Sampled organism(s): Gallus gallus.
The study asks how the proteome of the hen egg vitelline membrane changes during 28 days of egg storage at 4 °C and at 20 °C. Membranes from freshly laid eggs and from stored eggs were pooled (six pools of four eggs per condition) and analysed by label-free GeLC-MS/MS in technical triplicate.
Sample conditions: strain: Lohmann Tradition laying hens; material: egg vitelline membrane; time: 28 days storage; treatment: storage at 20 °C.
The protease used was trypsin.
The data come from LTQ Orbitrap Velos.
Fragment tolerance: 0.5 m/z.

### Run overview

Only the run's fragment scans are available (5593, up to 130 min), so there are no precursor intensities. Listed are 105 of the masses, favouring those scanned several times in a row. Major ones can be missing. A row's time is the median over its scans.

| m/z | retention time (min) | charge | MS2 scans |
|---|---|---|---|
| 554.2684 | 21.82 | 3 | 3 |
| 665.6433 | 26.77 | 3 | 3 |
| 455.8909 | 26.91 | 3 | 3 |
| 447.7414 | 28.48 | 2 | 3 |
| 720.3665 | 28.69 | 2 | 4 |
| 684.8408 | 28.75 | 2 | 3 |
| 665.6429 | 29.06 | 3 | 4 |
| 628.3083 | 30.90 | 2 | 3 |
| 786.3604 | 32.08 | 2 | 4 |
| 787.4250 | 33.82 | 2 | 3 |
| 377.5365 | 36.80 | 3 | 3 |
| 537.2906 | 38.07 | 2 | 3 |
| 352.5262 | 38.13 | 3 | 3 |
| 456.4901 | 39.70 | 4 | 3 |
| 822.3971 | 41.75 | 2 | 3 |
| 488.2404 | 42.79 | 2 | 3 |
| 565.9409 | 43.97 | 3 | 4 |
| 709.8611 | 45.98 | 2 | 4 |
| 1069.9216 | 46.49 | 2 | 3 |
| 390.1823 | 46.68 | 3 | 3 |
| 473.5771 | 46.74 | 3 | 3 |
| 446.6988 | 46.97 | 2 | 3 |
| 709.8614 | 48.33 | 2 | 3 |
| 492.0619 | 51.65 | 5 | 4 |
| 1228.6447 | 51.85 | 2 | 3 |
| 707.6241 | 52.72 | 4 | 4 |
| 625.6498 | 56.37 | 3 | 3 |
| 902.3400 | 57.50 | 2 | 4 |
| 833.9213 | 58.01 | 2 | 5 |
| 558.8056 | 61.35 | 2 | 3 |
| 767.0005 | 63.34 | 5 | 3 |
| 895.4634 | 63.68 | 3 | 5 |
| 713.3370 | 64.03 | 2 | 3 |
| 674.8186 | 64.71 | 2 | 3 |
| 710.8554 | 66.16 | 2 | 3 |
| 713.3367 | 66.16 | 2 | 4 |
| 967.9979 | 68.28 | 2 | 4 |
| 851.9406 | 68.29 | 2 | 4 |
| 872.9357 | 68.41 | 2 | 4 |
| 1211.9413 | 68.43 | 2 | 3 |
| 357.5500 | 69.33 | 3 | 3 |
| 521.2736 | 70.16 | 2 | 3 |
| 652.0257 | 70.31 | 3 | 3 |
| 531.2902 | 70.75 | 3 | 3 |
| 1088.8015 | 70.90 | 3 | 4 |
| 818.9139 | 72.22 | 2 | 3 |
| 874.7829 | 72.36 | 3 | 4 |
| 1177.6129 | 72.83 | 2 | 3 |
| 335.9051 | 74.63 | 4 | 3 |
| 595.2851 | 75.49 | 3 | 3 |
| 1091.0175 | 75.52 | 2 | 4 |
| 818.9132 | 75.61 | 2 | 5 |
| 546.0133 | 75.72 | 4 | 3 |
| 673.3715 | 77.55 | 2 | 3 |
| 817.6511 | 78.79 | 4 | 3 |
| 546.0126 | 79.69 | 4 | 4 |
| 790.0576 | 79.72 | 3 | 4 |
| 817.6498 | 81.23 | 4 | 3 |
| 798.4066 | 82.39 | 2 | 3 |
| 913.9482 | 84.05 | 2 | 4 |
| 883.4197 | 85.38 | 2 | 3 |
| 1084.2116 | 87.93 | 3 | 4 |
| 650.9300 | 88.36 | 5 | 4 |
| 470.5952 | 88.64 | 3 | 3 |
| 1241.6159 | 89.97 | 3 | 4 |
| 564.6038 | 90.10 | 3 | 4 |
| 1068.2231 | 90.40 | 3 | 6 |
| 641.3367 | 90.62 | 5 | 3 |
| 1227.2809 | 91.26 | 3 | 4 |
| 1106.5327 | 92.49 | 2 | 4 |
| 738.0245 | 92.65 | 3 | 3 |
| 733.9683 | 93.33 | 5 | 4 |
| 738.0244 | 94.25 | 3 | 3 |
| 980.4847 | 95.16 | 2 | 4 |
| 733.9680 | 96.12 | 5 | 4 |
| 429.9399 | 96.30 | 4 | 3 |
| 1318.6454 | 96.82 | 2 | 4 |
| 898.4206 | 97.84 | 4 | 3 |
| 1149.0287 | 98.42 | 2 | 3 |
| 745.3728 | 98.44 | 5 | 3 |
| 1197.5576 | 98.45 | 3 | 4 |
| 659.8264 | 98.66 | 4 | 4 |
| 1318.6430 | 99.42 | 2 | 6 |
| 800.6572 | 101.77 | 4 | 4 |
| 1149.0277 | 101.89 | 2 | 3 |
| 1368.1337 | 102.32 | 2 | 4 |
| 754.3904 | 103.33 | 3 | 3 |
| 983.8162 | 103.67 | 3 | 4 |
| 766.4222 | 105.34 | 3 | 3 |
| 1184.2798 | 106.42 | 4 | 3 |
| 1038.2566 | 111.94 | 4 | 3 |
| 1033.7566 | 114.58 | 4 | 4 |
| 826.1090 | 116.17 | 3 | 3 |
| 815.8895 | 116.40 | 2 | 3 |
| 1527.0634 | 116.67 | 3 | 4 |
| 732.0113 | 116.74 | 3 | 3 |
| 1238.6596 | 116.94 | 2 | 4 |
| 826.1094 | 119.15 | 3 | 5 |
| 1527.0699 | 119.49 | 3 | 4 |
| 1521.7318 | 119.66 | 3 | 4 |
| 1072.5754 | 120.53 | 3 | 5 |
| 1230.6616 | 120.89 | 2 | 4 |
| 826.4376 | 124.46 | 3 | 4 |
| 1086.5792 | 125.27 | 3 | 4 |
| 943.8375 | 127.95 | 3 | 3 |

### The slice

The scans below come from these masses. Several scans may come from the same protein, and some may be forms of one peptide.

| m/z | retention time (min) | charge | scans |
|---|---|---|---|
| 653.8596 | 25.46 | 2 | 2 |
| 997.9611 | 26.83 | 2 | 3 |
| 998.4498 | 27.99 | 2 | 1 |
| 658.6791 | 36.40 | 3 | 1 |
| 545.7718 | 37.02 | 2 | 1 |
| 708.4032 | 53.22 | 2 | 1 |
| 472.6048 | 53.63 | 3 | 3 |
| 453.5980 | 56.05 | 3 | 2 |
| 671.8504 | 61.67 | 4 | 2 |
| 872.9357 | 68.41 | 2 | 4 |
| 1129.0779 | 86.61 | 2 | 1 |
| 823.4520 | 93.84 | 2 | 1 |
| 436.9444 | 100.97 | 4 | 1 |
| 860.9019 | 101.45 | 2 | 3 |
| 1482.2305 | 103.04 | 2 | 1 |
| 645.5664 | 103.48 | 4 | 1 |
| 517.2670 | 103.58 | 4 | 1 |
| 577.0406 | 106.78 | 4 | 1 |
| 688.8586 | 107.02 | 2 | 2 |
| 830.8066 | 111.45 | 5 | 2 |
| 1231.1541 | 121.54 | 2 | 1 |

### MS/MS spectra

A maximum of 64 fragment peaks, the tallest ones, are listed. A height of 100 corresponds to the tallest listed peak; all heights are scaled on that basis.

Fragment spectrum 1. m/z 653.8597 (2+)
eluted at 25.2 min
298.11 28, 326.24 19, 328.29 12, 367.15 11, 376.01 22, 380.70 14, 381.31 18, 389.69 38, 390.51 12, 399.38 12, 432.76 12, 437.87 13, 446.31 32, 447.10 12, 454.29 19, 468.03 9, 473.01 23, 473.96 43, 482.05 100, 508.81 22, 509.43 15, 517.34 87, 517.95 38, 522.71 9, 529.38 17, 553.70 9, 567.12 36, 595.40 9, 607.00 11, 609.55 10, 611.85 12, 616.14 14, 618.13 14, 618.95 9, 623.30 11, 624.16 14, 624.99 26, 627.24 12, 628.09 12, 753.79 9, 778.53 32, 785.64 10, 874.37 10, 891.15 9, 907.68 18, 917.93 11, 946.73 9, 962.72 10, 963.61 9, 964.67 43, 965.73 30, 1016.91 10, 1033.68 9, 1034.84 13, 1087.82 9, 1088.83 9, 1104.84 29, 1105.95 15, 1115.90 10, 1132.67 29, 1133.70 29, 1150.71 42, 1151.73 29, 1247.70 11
Putative peptide: RWGPGSHLAAVR
Assignment confidence: 0.99
Other candidates: nothing close
From: Ovocleidin-17 (Q9PRS8)
Explained peaks: 529.38 -> y5, 907.68 -> y9, 964.67 -> y10, 1150.71 -> y11, 778.53 -> b7, 389.69 -> b7²⁺, 446.31 -> b8²⁺, 962.72 -> b9, 482.05 -> b9²⁺, 1033.68 -> b10, 517.34 -> b10²⁺, 1132.67 -> b11, 328.29 -> y3-NH3, 1133.70 -> y11-NH3, 326.24 -> b2-NH3, 567.12 -> b11²⁺ or y11-H2O²⁺, 965.73 -> y10 13C, 1151.73 -> y11 13C

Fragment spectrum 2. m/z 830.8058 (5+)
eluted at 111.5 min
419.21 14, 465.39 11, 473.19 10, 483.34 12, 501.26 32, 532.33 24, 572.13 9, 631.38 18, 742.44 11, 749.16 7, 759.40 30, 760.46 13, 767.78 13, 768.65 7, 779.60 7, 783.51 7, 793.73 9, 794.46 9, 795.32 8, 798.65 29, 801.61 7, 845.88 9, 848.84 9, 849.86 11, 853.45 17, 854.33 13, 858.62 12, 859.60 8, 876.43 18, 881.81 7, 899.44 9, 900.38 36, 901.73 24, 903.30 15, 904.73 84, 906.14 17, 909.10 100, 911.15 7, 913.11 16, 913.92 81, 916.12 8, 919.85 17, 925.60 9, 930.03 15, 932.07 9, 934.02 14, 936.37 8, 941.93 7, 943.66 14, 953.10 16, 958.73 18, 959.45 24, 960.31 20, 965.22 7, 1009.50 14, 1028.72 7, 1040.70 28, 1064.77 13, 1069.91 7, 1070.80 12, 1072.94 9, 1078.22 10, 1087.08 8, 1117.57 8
Putative peptide: LASTQPGC[+57.0215]QPTQTTDAFVLFHFPVTQC[+57.0215]GTTVQVIEDR
Assignment confidence: 0.90
Other candidates: nothing close
From: Zona pellucida glycoprotein 1 (ZP1, A0A8V0Z7G6)
Explained peaks: 419.21 -> y3, 532.33 -> y4, 631.38 -> y5, 759.40 -> y6, 858.62 -> y7, 959.45 -> y8, 1117.57 -> y10, 1069.91 -> y28³⁺, 501.26 -> b5, 742.44 -> y6-NH3, 483.34 -> b5-H2O, 760.46 -> y6 13C, 859.60 -> y7 13C

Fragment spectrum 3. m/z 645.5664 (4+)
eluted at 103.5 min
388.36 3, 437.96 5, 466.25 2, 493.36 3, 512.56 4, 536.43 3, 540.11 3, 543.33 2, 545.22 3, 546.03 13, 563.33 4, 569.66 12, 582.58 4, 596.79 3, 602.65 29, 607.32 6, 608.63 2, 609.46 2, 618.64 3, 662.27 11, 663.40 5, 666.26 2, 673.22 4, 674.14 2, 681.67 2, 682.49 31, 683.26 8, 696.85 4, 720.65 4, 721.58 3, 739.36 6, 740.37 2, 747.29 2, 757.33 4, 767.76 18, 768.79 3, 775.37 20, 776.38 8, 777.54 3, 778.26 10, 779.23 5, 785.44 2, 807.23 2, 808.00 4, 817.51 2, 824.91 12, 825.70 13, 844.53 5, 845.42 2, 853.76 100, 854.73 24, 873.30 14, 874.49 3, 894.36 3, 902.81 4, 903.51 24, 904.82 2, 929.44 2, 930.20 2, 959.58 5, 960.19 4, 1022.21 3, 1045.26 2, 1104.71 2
Putative peptide: C[+57.0215]SDEAVLVGDGLSWGRFGPWSKR
Assignment confidence: 0.99
Other candidates: nothing close
From: Vitelline membrane outer layer protein 1 (VMO1, P41366)
Explained peaks: 546.03 -> y9²⁺, 682.49 -> y11²⁺, 767.76 -> y13²⁺, 824.91 -> y14²⁺, 853.76 -> y15²⁺, 569.66 -> y15³⁺, 602.65 -> y16³⁺, 959.58 -> y17²⁺, 778.26 -> y21³⁺, 662.27 -> b6, 775.37 -> b7, 757.33 -> b7-H2O, 663.40 -> b6 13C, 776.38 -> b7 13C

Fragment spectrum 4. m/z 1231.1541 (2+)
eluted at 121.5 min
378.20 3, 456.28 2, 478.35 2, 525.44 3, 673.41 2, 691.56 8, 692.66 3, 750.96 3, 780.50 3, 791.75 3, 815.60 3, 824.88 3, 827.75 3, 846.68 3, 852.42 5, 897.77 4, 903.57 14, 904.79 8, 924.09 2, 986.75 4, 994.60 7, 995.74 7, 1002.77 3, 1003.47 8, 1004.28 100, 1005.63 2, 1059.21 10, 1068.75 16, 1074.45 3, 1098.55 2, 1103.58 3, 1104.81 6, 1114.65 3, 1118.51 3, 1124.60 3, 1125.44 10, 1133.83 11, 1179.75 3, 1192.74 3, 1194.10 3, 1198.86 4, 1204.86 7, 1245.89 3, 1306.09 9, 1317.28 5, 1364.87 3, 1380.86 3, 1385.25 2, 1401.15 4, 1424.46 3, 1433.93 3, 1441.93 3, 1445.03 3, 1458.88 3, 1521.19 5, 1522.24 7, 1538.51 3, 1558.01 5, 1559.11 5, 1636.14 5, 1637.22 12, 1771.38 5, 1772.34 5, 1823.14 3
Putative peptide: DVLQPSSVDSQTAMVLVNAIVFK
Assignment confidence: 0.99
Other candidates: nothing close
From: Ovalbumin (SERPINB14, P01012) (or a close relative)
Explained peaks: 691.56 -> y6, 903.57 -> y8, 1002.77 -> y9, 1133.83 -> y10, 1204.86 -> y11, 1306.09 -> y12, 1433.93 -> y13, 1521.19 -> y14, 1636.14 -> y15, 1559.11 -> b15, 1441.93 -> b14-H2O, 525.44 -> a5, 692.66 -> y6 13C

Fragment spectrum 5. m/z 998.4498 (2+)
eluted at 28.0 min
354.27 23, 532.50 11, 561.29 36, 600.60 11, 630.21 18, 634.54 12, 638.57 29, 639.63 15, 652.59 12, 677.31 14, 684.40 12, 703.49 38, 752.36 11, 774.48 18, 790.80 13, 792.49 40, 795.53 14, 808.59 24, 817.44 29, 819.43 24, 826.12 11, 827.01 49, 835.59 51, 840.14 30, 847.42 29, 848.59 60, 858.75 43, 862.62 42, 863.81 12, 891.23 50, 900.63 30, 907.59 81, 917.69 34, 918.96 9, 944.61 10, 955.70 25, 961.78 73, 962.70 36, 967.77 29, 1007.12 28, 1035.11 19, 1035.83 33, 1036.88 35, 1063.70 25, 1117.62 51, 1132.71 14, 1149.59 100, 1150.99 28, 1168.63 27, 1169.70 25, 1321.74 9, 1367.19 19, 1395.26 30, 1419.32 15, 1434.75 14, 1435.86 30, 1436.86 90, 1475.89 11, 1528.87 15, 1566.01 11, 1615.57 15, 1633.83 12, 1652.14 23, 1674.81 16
Putative peptide: SEKSQ[+0.9840]GGGDDTAANNIQFR
Assignment confidence: 0.90
Other candidates: nothing close
From: Vitelline membrane outer layer protein 1 (VMO1, P41366)
Explained peaks: 677.31 -> y5, 862.62 -> y7, 1149.59 -> y10, 1321.74 -> y12, 1435.86 -> y14, 561.29 -> b5, 847.42 -> b9, 1063.70 -> b11, 532.50 -> b11²⁺, 1674.81 -> b17, 1132.71 -> y10-NH3, 1633.83 -> y16-H2O, 944.61 -> b10-H2O, 1528.87 -> b16-H2O, 819.43 -> a9, 863.81 -> y7 13C

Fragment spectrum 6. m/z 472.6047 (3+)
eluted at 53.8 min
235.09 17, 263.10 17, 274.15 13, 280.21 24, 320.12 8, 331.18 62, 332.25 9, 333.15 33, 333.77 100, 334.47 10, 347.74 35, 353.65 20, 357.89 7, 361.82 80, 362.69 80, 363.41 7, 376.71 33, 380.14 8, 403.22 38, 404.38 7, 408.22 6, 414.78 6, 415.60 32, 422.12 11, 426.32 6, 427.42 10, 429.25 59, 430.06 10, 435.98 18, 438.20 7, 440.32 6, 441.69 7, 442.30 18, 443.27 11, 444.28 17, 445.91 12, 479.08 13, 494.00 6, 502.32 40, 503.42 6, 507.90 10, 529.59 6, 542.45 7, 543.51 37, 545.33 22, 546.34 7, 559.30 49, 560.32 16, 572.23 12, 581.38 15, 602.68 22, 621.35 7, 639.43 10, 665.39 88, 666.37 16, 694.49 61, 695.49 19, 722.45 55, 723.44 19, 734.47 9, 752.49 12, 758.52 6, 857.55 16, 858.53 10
Putative peptide: VLRDPIYVE[+57.0215]VR
Assignment confidence: 0.65
Other candidates: nothing close
From: Zona pellucida glycoprotein 1 (ZP1, A0A8V0Z7G6), if the peptide is right
Explained peaks: 274.15 -> y2, 559.30 -> y4, 280.21 -> y4²⁺, 722.45 -> y5, 361.82 -> y5²⁺, 602.68 -> y9²⁺, 581.38 -> b5, 694.49 -> b6, 347.74 -> b6²⁺, 857.55 -> b7, 429.25 -> b7²⁺, 479.08 -> b8²⁺, 572.23 -> b9²⁺, 621.35 -> b10²⁺, 442.30 -> y3-H2O, 560.32 -> y4 13C, 695.49 -> b6 13C, 723.44 -> y5 13C, 858.53 -> b7 13C

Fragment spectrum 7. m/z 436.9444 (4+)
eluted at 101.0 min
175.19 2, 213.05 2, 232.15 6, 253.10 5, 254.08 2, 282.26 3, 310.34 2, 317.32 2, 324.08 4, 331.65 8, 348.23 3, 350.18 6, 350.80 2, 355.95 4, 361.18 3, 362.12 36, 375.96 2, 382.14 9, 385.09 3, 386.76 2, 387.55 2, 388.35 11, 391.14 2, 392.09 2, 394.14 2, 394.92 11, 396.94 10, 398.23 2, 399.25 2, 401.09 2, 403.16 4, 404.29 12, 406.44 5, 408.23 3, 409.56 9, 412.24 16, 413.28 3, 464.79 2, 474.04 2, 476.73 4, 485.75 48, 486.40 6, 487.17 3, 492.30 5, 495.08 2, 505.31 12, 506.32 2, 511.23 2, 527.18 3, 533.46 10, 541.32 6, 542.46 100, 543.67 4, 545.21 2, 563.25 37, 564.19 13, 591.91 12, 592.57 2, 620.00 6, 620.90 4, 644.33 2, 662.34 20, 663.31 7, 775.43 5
Putative peptide: C[+57.0215]SDEAVLVGDGLSWGR plus an aluminium ion in place of three protons (+23.958 Da), site not determined
Assignment confidence: 0.40
Other candidates: nothing close
From: Vitelline membrane outer layer protein 1 (VMO1, P41366), if the peptide is right
Explained peaks: 232.15 -> y2, 505.31 -> y4, 485.75 -> y9²⁺, 542.46 -> y10²⁺, 591.91 -> y11²⁺, 492.30 -> b4, 563.25 -> b5, 662.34 -> b6, 775.43 -> b7, 388.35 -> b7²⁺, 533.46 -> y10-H2O²⁺, 506.32 -> y4 13C, 564.19 -> b5 13C, 663.31 -> b6 13C

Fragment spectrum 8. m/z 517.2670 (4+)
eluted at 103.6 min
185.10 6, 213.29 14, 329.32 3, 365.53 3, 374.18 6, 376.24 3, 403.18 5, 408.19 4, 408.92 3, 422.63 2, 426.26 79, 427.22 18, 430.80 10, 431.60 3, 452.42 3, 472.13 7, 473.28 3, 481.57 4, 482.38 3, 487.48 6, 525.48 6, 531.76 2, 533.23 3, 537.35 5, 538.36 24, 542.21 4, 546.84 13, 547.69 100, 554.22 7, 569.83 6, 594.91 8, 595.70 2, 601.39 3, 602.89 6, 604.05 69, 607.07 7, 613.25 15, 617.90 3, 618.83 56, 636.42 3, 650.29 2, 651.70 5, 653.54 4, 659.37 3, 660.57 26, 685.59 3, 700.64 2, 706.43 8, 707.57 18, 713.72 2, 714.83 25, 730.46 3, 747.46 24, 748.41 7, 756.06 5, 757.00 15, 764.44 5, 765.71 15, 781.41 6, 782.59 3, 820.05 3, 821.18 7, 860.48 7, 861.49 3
Putative peptide: LVYENQLISTIDVQPGPR + an aluminium ion in place of three protons (+23.958 Da) (site open)
Assignment confidence: 0.90
Other candidates: nothing close
From: Zona pellucida glycoprotein 1 (ZP1, A0A8V0Z7G6)
Explained peaks: 329.32 -> y3, 426.26 -> y4, 554.22 -> y5, 653.54 -> y6, 547.69 -> y10²⁺, 604.05 -> y11²⁺, 660.57 -> y12²⁺, 213.29 -> b2, 376.24 -> b3, 747.46 -> b6, 860.48 -> b7, 430.80 -> b7²⁺, 707.57 -> b12²⁺, 757.00 -> b13²⁺, 538.36 -> y10-H2O²⁺, 427.22 -> y4 13C, 748.41 -> b6 13C, 861.49 -> b7 13C

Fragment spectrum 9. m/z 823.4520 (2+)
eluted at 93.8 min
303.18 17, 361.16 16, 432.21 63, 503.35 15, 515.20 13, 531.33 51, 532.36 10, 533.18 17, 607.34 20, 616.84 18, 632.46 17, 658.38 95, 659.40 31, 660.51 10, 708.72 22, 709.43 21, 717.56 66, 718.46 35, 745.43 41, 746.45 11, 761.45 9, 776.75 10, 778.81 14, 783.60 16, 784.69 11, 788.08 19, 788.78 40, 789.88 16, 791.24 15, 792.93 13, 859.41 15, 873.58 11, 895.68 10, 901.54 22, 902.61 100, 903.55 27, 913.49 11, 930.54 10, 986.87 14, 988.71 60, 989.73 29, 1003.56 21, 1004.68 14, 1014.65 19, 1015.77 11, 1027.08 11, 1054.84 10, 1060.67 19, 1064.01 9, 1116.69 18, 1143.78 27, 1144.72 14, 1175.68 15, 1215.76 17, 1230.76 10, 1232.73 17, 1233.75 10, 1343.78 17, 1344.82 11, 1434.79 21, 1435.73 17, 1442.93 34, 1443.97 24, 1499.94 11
Putative peptide: LRC[+57.0215]LDGSVIESLVGK
Assignment confidence: 0.99
Other candidates: nothing close
From: Vitelline membrane outer layer protein 1 (VMO1, P41366)
Explained peaks: 303.18 -> y3, 503.35 -> y5, 632.46 -> y6, 745.43 -> y7, 988.71 -> y10, 658.38 -> b5, 901.54 -> b8, 1014.65 -> b9, 1143.78 -> b10, 1230.76 -> b11, 1343.78 -> b12, 1442.93 -> b13, 1499.94 -> b14, 873.58 -> a8, 659.40 -> b5 13C, 746.45 -> y7 13C, 989.73 -> y10 13C, 1015.77 -> b9 13C, 1144.72 -> b10 13C, 1344.82 -> b12 13C, 1443.97 -> b13 13C

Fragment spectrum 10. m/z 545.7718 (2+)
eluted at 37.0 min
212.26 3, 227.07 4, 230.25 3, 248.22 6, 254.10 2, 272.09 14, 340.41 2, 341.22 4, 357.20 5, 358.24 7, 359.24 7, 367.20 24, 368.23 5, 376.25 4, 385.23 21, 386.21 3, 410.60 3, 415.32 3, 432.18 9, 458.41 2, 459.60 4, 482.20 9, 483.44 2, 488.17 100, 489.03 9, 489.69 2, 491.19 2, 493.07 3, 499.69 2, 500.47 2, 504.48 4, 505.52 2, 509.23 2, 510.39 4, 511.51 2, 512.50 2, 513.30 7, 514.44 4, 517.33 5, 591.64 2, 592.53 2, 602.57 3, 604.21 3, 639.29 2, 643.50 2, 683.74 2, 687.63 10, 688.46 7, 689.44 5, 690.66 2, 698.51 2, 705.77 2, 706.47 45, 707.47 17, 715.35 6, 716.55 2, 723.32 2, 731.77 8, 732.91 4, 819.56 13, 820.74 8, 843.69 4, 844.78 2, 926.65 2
Putative peptide: C[+39.9949]KIC[+57.0215]GLQTK
Assignment confidence: 0.65
Other candidates: nothing close
From: Vitelline membrane outer layer protein 1 (VMO1, P41366), if the peptide is right
Explained peaks: 248.22 -> y2, 376.25 -> y3, 706.47 -> y6, 819.56 -> y7, 272.09 -> b2, 385.23 -> b3, 715.35 -> b6, 230.25 -> y2-H2O, 359.24 -> y3-NH3, 367.20 -> b3-H2O, 357.20 -> a3, 386.21 -> b3 13C, 707.47 -> y6 13C, 716.55 -> b6 13C, 820.74 -> y7 13C

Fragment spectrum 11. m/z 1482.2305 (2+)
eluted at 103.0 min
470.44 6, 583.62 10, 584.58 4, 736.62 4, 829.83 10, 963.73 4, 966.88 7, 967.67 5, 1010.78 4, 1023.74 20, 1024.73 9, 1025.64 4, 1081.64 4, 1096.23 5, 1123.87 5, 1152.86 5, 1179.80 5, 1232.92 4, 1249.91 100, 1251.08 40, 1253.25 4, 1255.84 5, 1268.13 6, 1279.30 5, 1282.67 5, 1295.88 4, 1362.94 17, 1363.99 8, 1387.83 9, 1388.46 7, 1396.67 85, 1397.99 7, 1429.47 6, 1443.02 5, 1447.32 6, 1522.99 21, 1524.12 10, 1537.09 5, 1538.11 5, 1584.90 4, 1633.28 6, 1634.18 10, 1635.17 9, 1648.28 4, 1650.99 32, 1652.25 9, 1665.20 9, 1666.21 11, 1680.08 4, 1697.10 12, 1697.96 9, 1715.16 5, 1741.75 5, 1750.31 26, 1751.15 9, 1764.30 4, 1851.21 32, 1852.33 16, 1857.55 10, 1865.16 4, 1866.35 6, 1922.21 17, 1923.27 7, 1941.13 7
Putative peptide: ATPC[+71.0371]YYGNTATVQC[+57.0215]LPEGHFVLVVPR
Assignment confidence: 0.65
Other candidates: nothing close
From: Zona pellucida glycoprotein 1 (ZP1, A0A8V0Z7G6), if the peptide is right
Explained peaks: 470.44 -> y4, 583.62 -> y5, 829.83 -> y7, 966.88 -> y8, 1023.74 -> y9, 1152.86 -> y10, 1249.91 -> y11, 1362.94 -> y12, 1522.99 -> y13, 1650.99 -> y14, 1750.31 -> y15, 1851.21 -> y16, 1922.21 -> y17, 1396.67 -> y24²⁺, 1941.13 -> b17, 1232.92 -> y11-NH3, 1295.88 -> b12-H2O, 1584.90 -> b14-NH3, 584.58 -> y5 13C, 1024.73 -> y9 13C, 1251.08 -> y11 13C, 1363.99 -> y12 13C, 1524.12 -> y13 13C, 1751.15 -> y15 13C, 1852.33 -> y16 13C, 1923.27 -> y17 13C

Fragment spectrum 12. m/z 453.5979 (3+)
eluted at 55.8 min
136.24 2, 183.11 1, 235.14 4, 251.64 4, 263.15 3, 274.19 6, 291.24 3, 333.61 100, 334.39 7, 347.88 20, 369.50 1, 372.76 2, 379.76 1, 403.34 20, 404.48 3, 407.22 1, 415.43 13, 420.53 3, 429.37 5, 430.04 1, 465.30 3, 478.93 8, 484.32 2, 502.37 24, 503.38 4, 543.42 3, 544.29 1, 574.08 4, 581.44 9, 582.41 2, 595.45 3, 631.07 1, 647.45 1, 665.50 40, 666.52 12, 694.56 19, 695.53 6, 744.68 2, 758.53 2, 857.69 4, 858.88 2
Putative peptide: VLRDPIYVEVR
Assignment confidence: 0.99
Other candidates: nothing close
From: Zona pellucida glycoprotein 1 (ZP1, A0A8V0Z7G6)
Explained peaks: 274.19 -> y2, 403.34 -> y3, 502.37 -> y4, 665.50 -> y5, 333.61 -> y5²⁺, 574.08 -> y9²⁺, 581.44 -> b5, 291.24 -> b5²⁺, 694.56 -> b6, 347.88 -> b6²⁺, 478.93 -> b8²⁺, 543.42 -> b9²⁺, 404.48 -> y3 13C, 503.38 -> y4 13C, 582.41 -> b5 13C, 666.52 -> y5 13C, 695.53 -> b6 13C

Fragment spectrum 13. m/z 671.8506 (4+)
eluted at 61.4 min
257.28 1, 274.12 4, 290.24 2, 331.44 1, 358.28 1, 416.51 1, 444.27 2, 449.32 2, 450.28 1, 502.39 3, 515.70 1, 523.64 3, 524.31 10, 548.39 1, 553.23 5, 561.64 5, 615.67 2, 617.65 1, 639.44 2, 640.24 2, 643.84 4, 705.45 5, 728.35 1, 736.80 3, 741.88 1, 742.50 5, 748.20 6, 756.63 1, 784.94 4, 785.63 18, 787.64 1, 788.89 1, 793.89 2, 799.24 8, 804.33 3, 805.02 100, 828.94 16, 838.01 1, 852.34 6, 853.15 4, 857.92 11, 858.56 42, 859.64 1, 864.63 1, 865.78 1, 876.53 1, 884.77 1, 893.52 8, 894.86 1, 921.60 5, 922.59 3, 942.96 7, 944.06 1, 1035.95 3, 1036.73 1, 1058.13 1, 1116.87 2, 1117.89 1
Putative peptide: IC[+57.0215]GLQTKVESPQGLRDDTALNNVR
Assignment confidence: 0.99
Other candidates: nothing close
From: Vitelline membrane outer layer protein 1 (VMO1, P41366)
Explained peaks: 502.39 -> y4, 643.84 -> y11²⁺, 784.94 -> y14²⁺, 857.92 -> y23³⁺

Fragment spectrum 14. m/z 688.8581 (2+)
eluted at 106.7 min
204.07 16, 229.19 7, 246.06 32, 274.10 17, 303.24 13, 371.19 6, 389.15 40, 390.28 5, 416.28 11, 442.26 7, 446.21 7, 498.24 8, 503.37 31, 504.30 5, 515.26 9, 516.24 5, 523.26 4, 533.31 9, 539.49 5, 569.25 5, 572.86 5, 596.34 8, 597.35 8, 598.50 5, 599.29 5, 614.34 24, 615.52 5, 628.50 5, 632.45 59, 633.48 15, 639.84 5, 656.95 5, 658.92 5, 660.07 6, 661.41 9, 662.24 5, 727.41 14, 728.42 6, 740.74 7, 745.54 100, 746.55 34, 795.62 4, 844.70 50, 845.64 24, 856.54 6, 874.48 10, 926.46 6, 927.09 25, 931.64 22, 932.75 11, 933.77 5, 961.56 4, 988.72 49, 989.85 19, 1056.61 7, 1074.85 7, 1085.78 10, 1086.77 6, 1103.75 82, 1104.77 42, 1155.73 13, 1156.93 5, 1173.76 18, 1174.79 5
Compared with scan 9, the neutral mass is about 269.19 Da lighter. Recurring here: scan 9's y3, y5, y6, y7 and y10. Shifted by that mass: that scan's b5 to 389.15 (b3 here), b10 to 874.48 (b8 here), b11 to 961.56 (b9 here), b13 to 1173.76 (b11 here).
Putative peptide: C[+57.0215]LDGSVIESLVGK
Assignment confidence: 0.99
Other candidates: nothing close
From: Vitelline membrane outer layer protein 1 (VMO1, P41366)
Explained peaks: 204.07 -> y2, 303.24 -> y3, 416.28 -> y4, 503.37 -> y5, 632.45 -> y6, 745.54 -> y7, 844.70 -> y8, 931.64 -> y9, 988.72 -> y10, 1103.75 -> y11, 274.10 -> b2, 389.15 -> b3, 446.21 -> b4, 533.31 -> b5, 874.48 -> b8, 961.56 -> b9, 1173.76 -> b11, 1085.78 -> y11-H2O, 371.19 -> b3-H2O, 515.26 -> b5-H2O, 727.41 -> b7-H2O, 856.54 -> b8-H2O, 1056.61 -> b10-H2O, 1155.73 -> b11-H2O, 246.06 -> a2, 614.34 -> b6-H2O or y6-H2O, 390.28 -> b3 13C, 504.30 -> y5 13C, 633.48 -> y6 13C, 746.55 -> y7 13C, 845.64 -> y8 13C, 932.75 -> y9 13C, 989.85 -> y10 13C, 1104.77 -> y11 13C, 1156.93 -> b11-H2O 13C, 1174.79 -> b11 13C

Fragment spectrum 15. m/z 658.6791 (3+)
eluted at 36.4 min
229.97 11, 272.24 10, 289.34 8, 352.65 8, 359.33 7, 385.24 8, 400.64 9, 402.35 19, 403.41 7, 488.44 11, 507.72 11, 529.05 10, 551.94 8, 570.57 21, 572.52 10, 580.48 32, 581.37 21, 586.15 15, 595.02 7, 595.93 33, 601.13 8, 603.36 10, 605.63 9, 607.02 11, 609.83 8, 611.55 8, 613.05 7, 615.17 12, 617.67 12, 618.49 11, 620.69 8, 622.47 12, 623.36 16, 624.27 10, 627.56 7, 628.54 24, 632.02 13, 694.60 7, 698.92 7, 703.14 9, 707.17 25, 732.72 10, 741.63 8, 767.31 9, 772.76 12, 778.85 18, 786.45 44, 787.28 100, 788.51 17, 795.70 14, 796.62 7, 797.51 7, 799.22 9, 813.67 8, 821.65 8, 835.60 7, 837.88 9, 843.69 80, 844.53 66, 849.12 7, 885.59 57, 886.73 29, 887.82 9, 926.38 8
Putative peptide: C[+57.0215]KIC[+57.0215]GLQTKVESPQGLR
Assignment confidence: 0.99
Other candidates: nothing close
From: Vitelline membrane outer layer protein 1 (VMO1, P41366)
Explained peaks: 570.57 -> y5, 786.45 -> y7, 885.59 -> y8, 507.72 -> y9²⁺, 707.17 -> y13²⁺, 787.28 -> y14²⁺, 843.69 -> y15²⁺, 605.63 -> y16³⁺, 289.34 -> b2, 402.35 -> b3, 595.02 -> b10²⁺, 703.14 -> b12²⁺, 613.05 -> y11-H2O²⁺, 272.24 -> b2-NH3, 403.41 -> b3 13C, 886.73 -> y8 13C

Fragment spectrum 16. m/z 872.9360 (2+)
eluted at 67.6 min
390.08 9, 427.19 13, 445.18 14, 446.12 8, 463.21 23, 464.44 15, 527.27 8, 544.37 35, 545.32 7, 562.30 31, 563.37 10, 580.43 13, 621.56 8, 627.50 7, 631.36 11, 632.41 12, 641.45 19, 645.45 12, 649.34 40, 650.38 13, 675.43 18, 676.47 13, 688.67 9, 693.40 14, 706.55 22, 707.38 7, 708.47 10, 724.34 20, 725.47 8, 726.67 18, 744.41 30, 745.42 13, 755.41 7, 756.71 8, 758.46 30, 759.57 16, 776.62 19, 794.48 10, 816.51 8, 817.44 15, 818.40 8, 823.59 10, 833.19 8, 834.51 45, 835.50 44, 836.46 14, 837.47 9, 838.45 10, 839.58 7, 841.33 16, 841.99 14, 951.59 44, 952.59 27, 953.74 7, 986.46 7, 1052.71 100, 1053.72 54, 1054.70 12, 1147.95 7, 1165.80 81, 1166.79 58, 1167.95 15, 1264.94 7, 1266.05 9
Putative peptide: EYTSVITVPNGGHWGK
Assignment confidence: 0.99
Other candidates: nothing close
From: Vitelline membrane outer layer protein 1 (VMO1, P41366)
Explained peaks: 527.27 -> y4, 641.45 -> y6, 755.41 -> y7, 951.59 -> y9, 1052.71 -> y10, 1165.80 -> y11, 1264.94 -> y12, 580.43 -> b5, 693.40 -> b6, 794.48 -> b7, 463.21 -> b4-H2O, 562.30 -> b5-H2O, 675.43 -> b6-H2O, 776.62 -> b7-H2O, 563.37 -> b5-H2O 13C, 952.59 -> y9 13C, 1053.72 -> y10 13C, 1166.79 -> y11 13C

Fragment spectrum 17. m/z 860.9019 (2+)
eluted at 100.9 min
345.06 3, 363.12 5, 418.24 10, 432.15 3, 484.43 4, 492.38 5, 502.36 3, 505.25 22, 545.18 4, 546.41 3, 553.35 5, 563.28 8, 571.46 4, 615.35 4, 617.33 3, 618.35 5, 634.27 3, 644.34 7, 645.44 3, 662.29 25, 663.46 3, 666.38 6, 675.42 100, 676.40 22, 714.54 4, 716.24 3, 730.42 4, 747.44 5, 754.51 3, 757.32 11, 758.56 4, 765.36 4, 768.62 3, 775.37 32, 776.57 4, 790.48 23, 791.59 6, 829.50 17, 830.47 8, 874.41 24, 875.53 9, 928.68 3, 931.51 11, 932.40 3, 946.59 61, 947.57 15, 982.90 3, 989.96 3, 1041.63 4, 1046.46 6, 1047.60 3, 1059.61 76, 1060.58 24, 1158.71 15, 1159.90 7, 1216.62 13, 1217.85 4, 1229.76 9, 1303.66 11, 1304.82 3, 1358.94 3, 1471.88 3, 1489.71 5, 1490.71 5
Putative peptide: C[+57.0215]SDEAVLVGDGLSWGR
Assignment confidence: 0.99
Other candidates: nothing close
From: Vitelline membrane outer layer protein 1 (VMO1, P41366)
Explained peaks: 418.24 -> y3, 505.25 -> y4, 618.35 -> y5, 675.42 -> y6, 790.48 -> y7, 946.59 -> y9, 1059.61 -> y10, 1158.71 -> y11, 1229.76 -> y12, 363.12 -> b3, 563.28 -> b5, 662.29 -> b6, 775.37 -> b7, 874.41 -> b8, 931.51 -> b9, 1046.46 -> b10, 1216.62 -> b12, 1303.66 -> b13, 1489.71 -> b14, 829.50 -> y8-H2O, 1041.63 -> y10-H2O, 345.06 -> b3-H2O, 545.18 -> b5-H2O, 644.34 -> b6-H2O, 757.32 -> b7-H2O, 634.27 -> a6, 747.44 -> a7, 645.44 -> b6-H2O 13C, 663.46 -> b6 13C, 676.40 -> y6 13C, 776.57 -> b7 13C, 791.59 -> y7 13C, 875.53 -> b8 13C, 932.40 -> b9 13C, 947.57 -> y9 13C, 1047.60 -> b10 13C, 1060.58 -> y10 13C, 1159.90 -> y11 13C, 1304.82 -> b13 13C, 1490.71 -> b14 13C

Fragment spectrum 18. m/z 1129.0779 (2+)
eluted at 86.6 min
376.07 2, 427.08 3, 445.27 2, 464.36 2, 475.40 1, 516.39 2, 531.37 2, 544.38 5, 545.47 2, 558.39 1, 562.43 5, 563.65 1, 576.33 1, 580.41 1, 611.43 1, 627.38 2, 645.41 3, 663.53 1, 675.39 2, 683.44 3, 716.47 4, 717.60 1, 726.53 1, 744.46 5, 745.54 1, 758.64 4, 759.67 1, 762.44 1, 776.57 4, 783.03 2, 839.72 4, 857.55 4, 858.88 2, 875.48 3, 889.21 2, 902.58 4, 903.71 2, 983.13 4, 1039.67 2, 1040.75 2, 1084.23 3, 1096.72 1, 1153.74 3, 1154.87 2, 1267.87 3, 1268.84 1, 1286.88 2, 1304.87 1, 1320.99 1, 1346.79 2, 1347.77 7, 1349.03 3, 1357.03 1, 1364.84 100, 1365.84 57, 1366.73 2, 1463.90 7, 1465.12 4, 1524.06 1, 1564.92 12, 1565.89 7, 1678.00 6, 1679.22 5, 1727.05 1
Compared with scan 16, this peptide measures about 512.28 Da heavier. Shifted by that mass: that scan's y4 to 1039.67 (y8 here), y6 to 1153.74 (y10 here), y7 to 1267.87 (y11 here), y9 to 1463.90 (y13 here), y10 to 1564.92 (y14 here).
Putative peptide: EYTSVITVPNGGHWGKWGIR
Assignment confidence: 0.99
Other candidates: nothing close
From: Vitelline membrane outer layer protein 1 (VMO1, P41366)
Explained peaks: 531.37 -> y4, 716.47 -> y6, 902.58 -> y7, 1039.67 -> y8, 1096.72 -> y9, 1153.74 -> y10, 1267.87 -> y11, 1364.84 -> y12, 1463.90 -> y13, 1564.92 -> y14, 1678.00 -> y15, 839.72 -> y15²⁺, 889.21 -> y16²⁺, 983.13 -> y18²⁺, 1346.79 -> y12-H2O, 1347.77 -> y12-NH3, 562.43 -> b5-H2O, 675.39 -> b6-H2O, 776.57 -> b7-H2O, 875.48 -> b8-H2O, 717.60 -> y6 13C, 903.71 -> y7 13C, 1040.75 -> y8 13C, 1154.87 -> y10 13C, 1268.84 -> y11 13C, 1365.84 -> y12 13C, 1565.89 -> y14 13C

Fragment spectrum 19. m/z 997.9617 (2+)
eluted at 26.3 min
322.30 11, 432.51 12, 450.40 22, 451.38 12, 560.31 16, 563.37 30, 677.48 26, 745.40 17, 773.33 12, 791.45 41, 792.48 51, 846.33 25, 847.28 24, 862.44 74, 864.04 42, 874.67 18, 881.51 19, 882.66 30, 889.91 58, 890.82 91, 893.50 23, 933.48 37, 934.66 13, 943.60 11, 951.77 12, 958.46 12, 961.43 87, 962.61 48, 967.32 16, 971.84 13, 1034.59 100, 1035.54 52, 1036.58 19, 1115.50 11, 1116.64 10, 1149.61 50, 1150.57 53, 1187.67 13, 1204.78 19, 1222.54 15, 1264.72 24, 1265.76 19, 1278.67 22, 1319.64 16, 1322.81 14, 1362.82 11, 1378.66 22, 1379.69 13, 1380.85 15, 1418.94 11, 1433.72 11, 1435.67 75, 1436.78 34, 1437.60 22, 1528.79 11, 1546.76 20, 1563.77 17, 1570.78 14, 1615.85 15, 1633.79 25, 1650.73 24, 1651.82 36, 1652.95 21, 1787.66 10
Against scan 5, this peptide measures about 0.98 Da lighter. The peaks in common include scan 5's y5, y7, y10 and y14.
Putative peptide: SEKSQGGGDDTAANNIQFR
Assignment confidence: 0.99
Other candidates: nothing close
From: Vitelline membrane outer layer protein 1 (VMO1, P41366)
Explained peaks: 322.30 -> y2, 450.40 -> y3, 563.37 -> y4, 677.48 -> y5, 791.45 -> y6, 862.44 -> y7, 933.48 -> y8, 1034.59 -> y9, 1149.61 -> y10, 1264.72 -> y11, 1378.66 -> y13, 1435.67 -> y14, 1563.77 -> y15, 1650.73 -> y16, 889.91 -> y17²⁺, 560.31 -> b5, 846.33 -> b9, 961.43 -> b10, 1546.76 -> y15-NH3, 1633.79 -> y16-NH3, 1115.50 -> b12-H2O, 934.66 -> y8 13C, 962.61 -> b10 13C, 1035.54 -> y9 13C, 1265.76 -> y11 13C, 1379.69 -> y13 13C, 1436.78 -> y14 13C

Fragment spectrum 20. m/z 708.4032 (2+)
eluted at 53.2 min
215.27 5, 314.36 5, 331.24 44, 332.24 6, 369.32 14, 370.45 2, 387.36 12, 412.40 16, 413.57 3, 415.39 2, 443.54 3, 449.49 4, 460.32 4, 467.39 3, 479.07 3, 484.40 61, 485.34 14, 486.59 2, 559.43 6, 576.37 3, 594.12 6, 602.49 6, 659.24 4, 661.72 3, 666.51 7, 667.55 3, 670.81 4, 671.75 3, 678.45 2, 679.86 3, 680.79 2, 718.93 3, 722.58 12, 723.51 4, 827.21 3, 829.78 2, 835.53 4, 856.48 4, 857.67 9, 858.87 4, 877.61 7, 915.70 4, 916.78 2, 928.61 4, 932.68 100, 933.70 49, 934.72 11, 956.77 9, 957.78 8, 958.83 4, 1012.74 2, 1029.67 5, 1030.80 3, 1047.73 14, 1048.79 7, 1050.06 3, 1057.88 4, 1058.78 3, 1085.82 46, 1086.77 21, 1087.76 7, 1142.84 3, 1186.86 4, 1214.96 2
Compared with scan 12, this peptide measures about 57.02 Da heavier. Shifted by that mass, divided by the ion's charge: that scan's y3 to 460.32, y4 to 559.43, y5 to 722.58, y9²⁺ to 602.49.
Putative peptide: VLRDPIYVE[+57.0215]VR
Assignment confidence: 0.55
Other candidates: nothing close
From: Zona pellucida glycoprotein 1 (ZP1, A0A8V0Z7G6), if the peptide is right
Explained peaks: 460.32 -> y3, 559.43 -> y4, 722.58 -> y5, 835.53 -> y6, 932.68 -> y7, 1047.73 -> y8, 602.49 -> y9²⁺, 369.32 -> b3, 484.40 -> b4, 857.67 -> b7, 956.77 -> b8, 1142.84 -> b9, 915.70 -> y7-NH3, 1029.67 -> y8-H2O, 1186.86 -> y9-NH3, 467.39 -> b4-NH3, 370.45 -> b3 13C, 485.34 -> b4 13C, 723.51 -> y5 13C, 916.78 -> y7-NH3 13C, 933.70 -> y7 13C, 1030.80 -> y8-H2O 13C, 1048.79 -> y8 13C

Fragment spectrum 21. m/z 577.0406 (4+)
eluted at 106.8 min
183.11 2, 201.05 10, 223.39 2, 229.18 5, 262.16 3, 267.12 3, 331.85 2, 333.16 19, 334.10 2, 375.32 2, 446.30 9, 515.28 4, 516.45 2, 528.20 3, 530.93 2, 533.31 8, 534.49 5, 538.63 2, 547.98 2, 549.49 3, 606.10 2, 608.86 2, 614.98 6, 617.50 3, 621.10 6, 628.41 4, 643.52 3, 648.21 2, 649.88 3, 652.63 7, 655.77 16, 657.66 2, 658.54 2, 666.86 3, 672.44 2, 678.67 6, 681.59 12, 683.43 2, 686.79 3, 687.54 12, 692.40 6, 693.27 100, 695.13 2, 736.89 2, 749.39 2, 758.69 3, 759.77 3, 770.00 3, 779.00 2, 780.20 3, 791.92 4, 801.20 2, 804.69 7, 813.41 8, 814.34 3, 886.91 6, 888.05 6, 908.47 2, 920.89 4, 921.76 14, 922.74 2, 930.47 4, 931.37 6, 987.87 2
Putative peptide: DILNQITKPNDVYSFSLASR plus an aluminium ion in place of three protons (+23.958 Da), site not determined
Assignment confidence: 0.90
Other candidates: nothing close
From: Ovalbumin (SERPINB14, P01012)
Explained peaks: 262.16 -> y2, 333.16 -> y3, 446.30 -> y4, 533.31 -> y5, 267.12 -> y5²⁺, 655.77 -> y17³⁺, 693.27 -> y18³⁺, 229.18 -> b2, 770.00 -> b13²⁺, 813.41 -> b14²⁺, 886.91 -> b15²⁺, 681.59 -> y12-H2O²⁺, 201.05 -> a2, 921.76 -> b16-H2O²⁺ or b16-NH3²⁺

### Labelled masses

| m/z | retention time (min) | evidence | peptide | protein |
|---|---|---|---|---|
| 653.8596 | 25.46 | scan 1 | RWGPGSHLAAVR | Ovocleidin-17 (Q9PRS8) |
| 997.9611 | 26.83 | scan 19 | SEKSQGGGDDTAANNIQFR | VMO1 |
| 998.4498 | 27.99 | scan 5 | SEKSQ[+0.9840]GGGDDTAANNIQFR | VMO1 |
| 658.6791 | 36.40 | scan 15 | C[+57.0215]KIC[+57.0215]GLQTKVESPQGLR | VMO1 |
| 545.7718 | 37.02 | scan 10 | C[+39.9949]KIC[+57.0215]GLQTK (uncertain) | VMO1, if the peptide is right |
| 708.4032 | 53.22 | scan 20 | VLRDPIYVE[+57.0215]VR (uncertain) | ZP1, if the peptide is right |
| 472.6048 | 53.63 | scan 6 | VLRDPIYVE[+57.0215]VR (uncertain) | ZP1, if the peptide is right |
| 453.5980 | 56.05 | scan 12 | VLRDPIYVEVR | ZP1 |
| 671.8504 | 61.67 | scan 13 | IC[+57.0215]GLQTKVESPQGLRDDTALNNVR | VMO1 |
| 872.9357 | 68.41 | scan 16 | EYTSVITVPNGGHWGK | VMO1 |
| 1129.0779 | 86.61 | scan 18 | EYTSVITVPNGGHWGKWGIR | VMO1 |
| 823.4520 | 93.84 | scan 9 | LRC[+57.0215]LDGSVIESLVGK | VMO1 |
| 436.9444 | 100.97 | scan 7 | C[+57.0215]SDEAVLVGDGLSWGR and an aluminium ion in place of three protons (+23.958 Da), position not fixed by the fragments (only a guess) | VMO1, if the peptide is right |
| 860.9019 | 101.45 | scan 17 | C[+57.0215]SDEAVLVGDGLSWGR | VMO1 |
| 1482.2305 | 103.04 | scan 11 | ATPC[+71.0371]YYGNTATVQC[+57.0215]LPEGHFVLVVPR (uncertain) | ZP1, if the peptide is right |
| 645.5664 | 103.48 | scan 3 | C[+57.0215]SDEAVLVGDGLSWGRFGPWSKR | VMO1 |
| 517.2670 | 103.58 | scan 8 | LVYENQLISTIDVQPGPR, carrying an aluminium ion in place of three protons (+23.958 Da) at an undetermined site | ZP1 |
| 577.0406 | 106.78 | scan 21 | DILNQITKPNDVYSFSLASR with an aluminium ion in place of three protons (+23.958 Da); the site is not settled | SERPINB14 |
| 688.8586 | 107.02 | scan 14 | C[+57.0215]LDGSVIESLVGK | VMO1 |
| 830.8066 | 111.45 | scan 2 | LASTQPGC[+57.0215]QPTQTTDAFVLFHFPVTQC[+57.0215]GTTVQVIEDR | ZP1 |
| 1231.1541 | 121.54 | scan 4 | DVLQPSSVDSQTAMVLVNAIVFK | SERPINB14 (or a close relative) |

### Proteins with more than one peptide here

- Scans 2, 8 and 12: 3 peptides of Zona pellucida glycoprotein 1 (ZP1, A0A8V0Z7G6). These scans cover residues 718-772 and 842-852 of its 1100 residues. Scans 6, 11 and 20 may belong here too.
- Scans 3, 5, 9, 13, 14, 15, 16, 17, 18 and 19: 9 peptides of Vitelline membrane outer layer protein 1 (VMO1, P41366). These scans cover residues 24-43, 75-89 and 111-178 of its 183 residues. Scans 7 and 10 may belong here too.
- Scans 4 and 21: 2 peptides of Ovalbumin (SERPINB14, P01012). These scans cover residues 86-105 and 160-182 of its 386 residues. 1 of the peptides could also come from a close relative.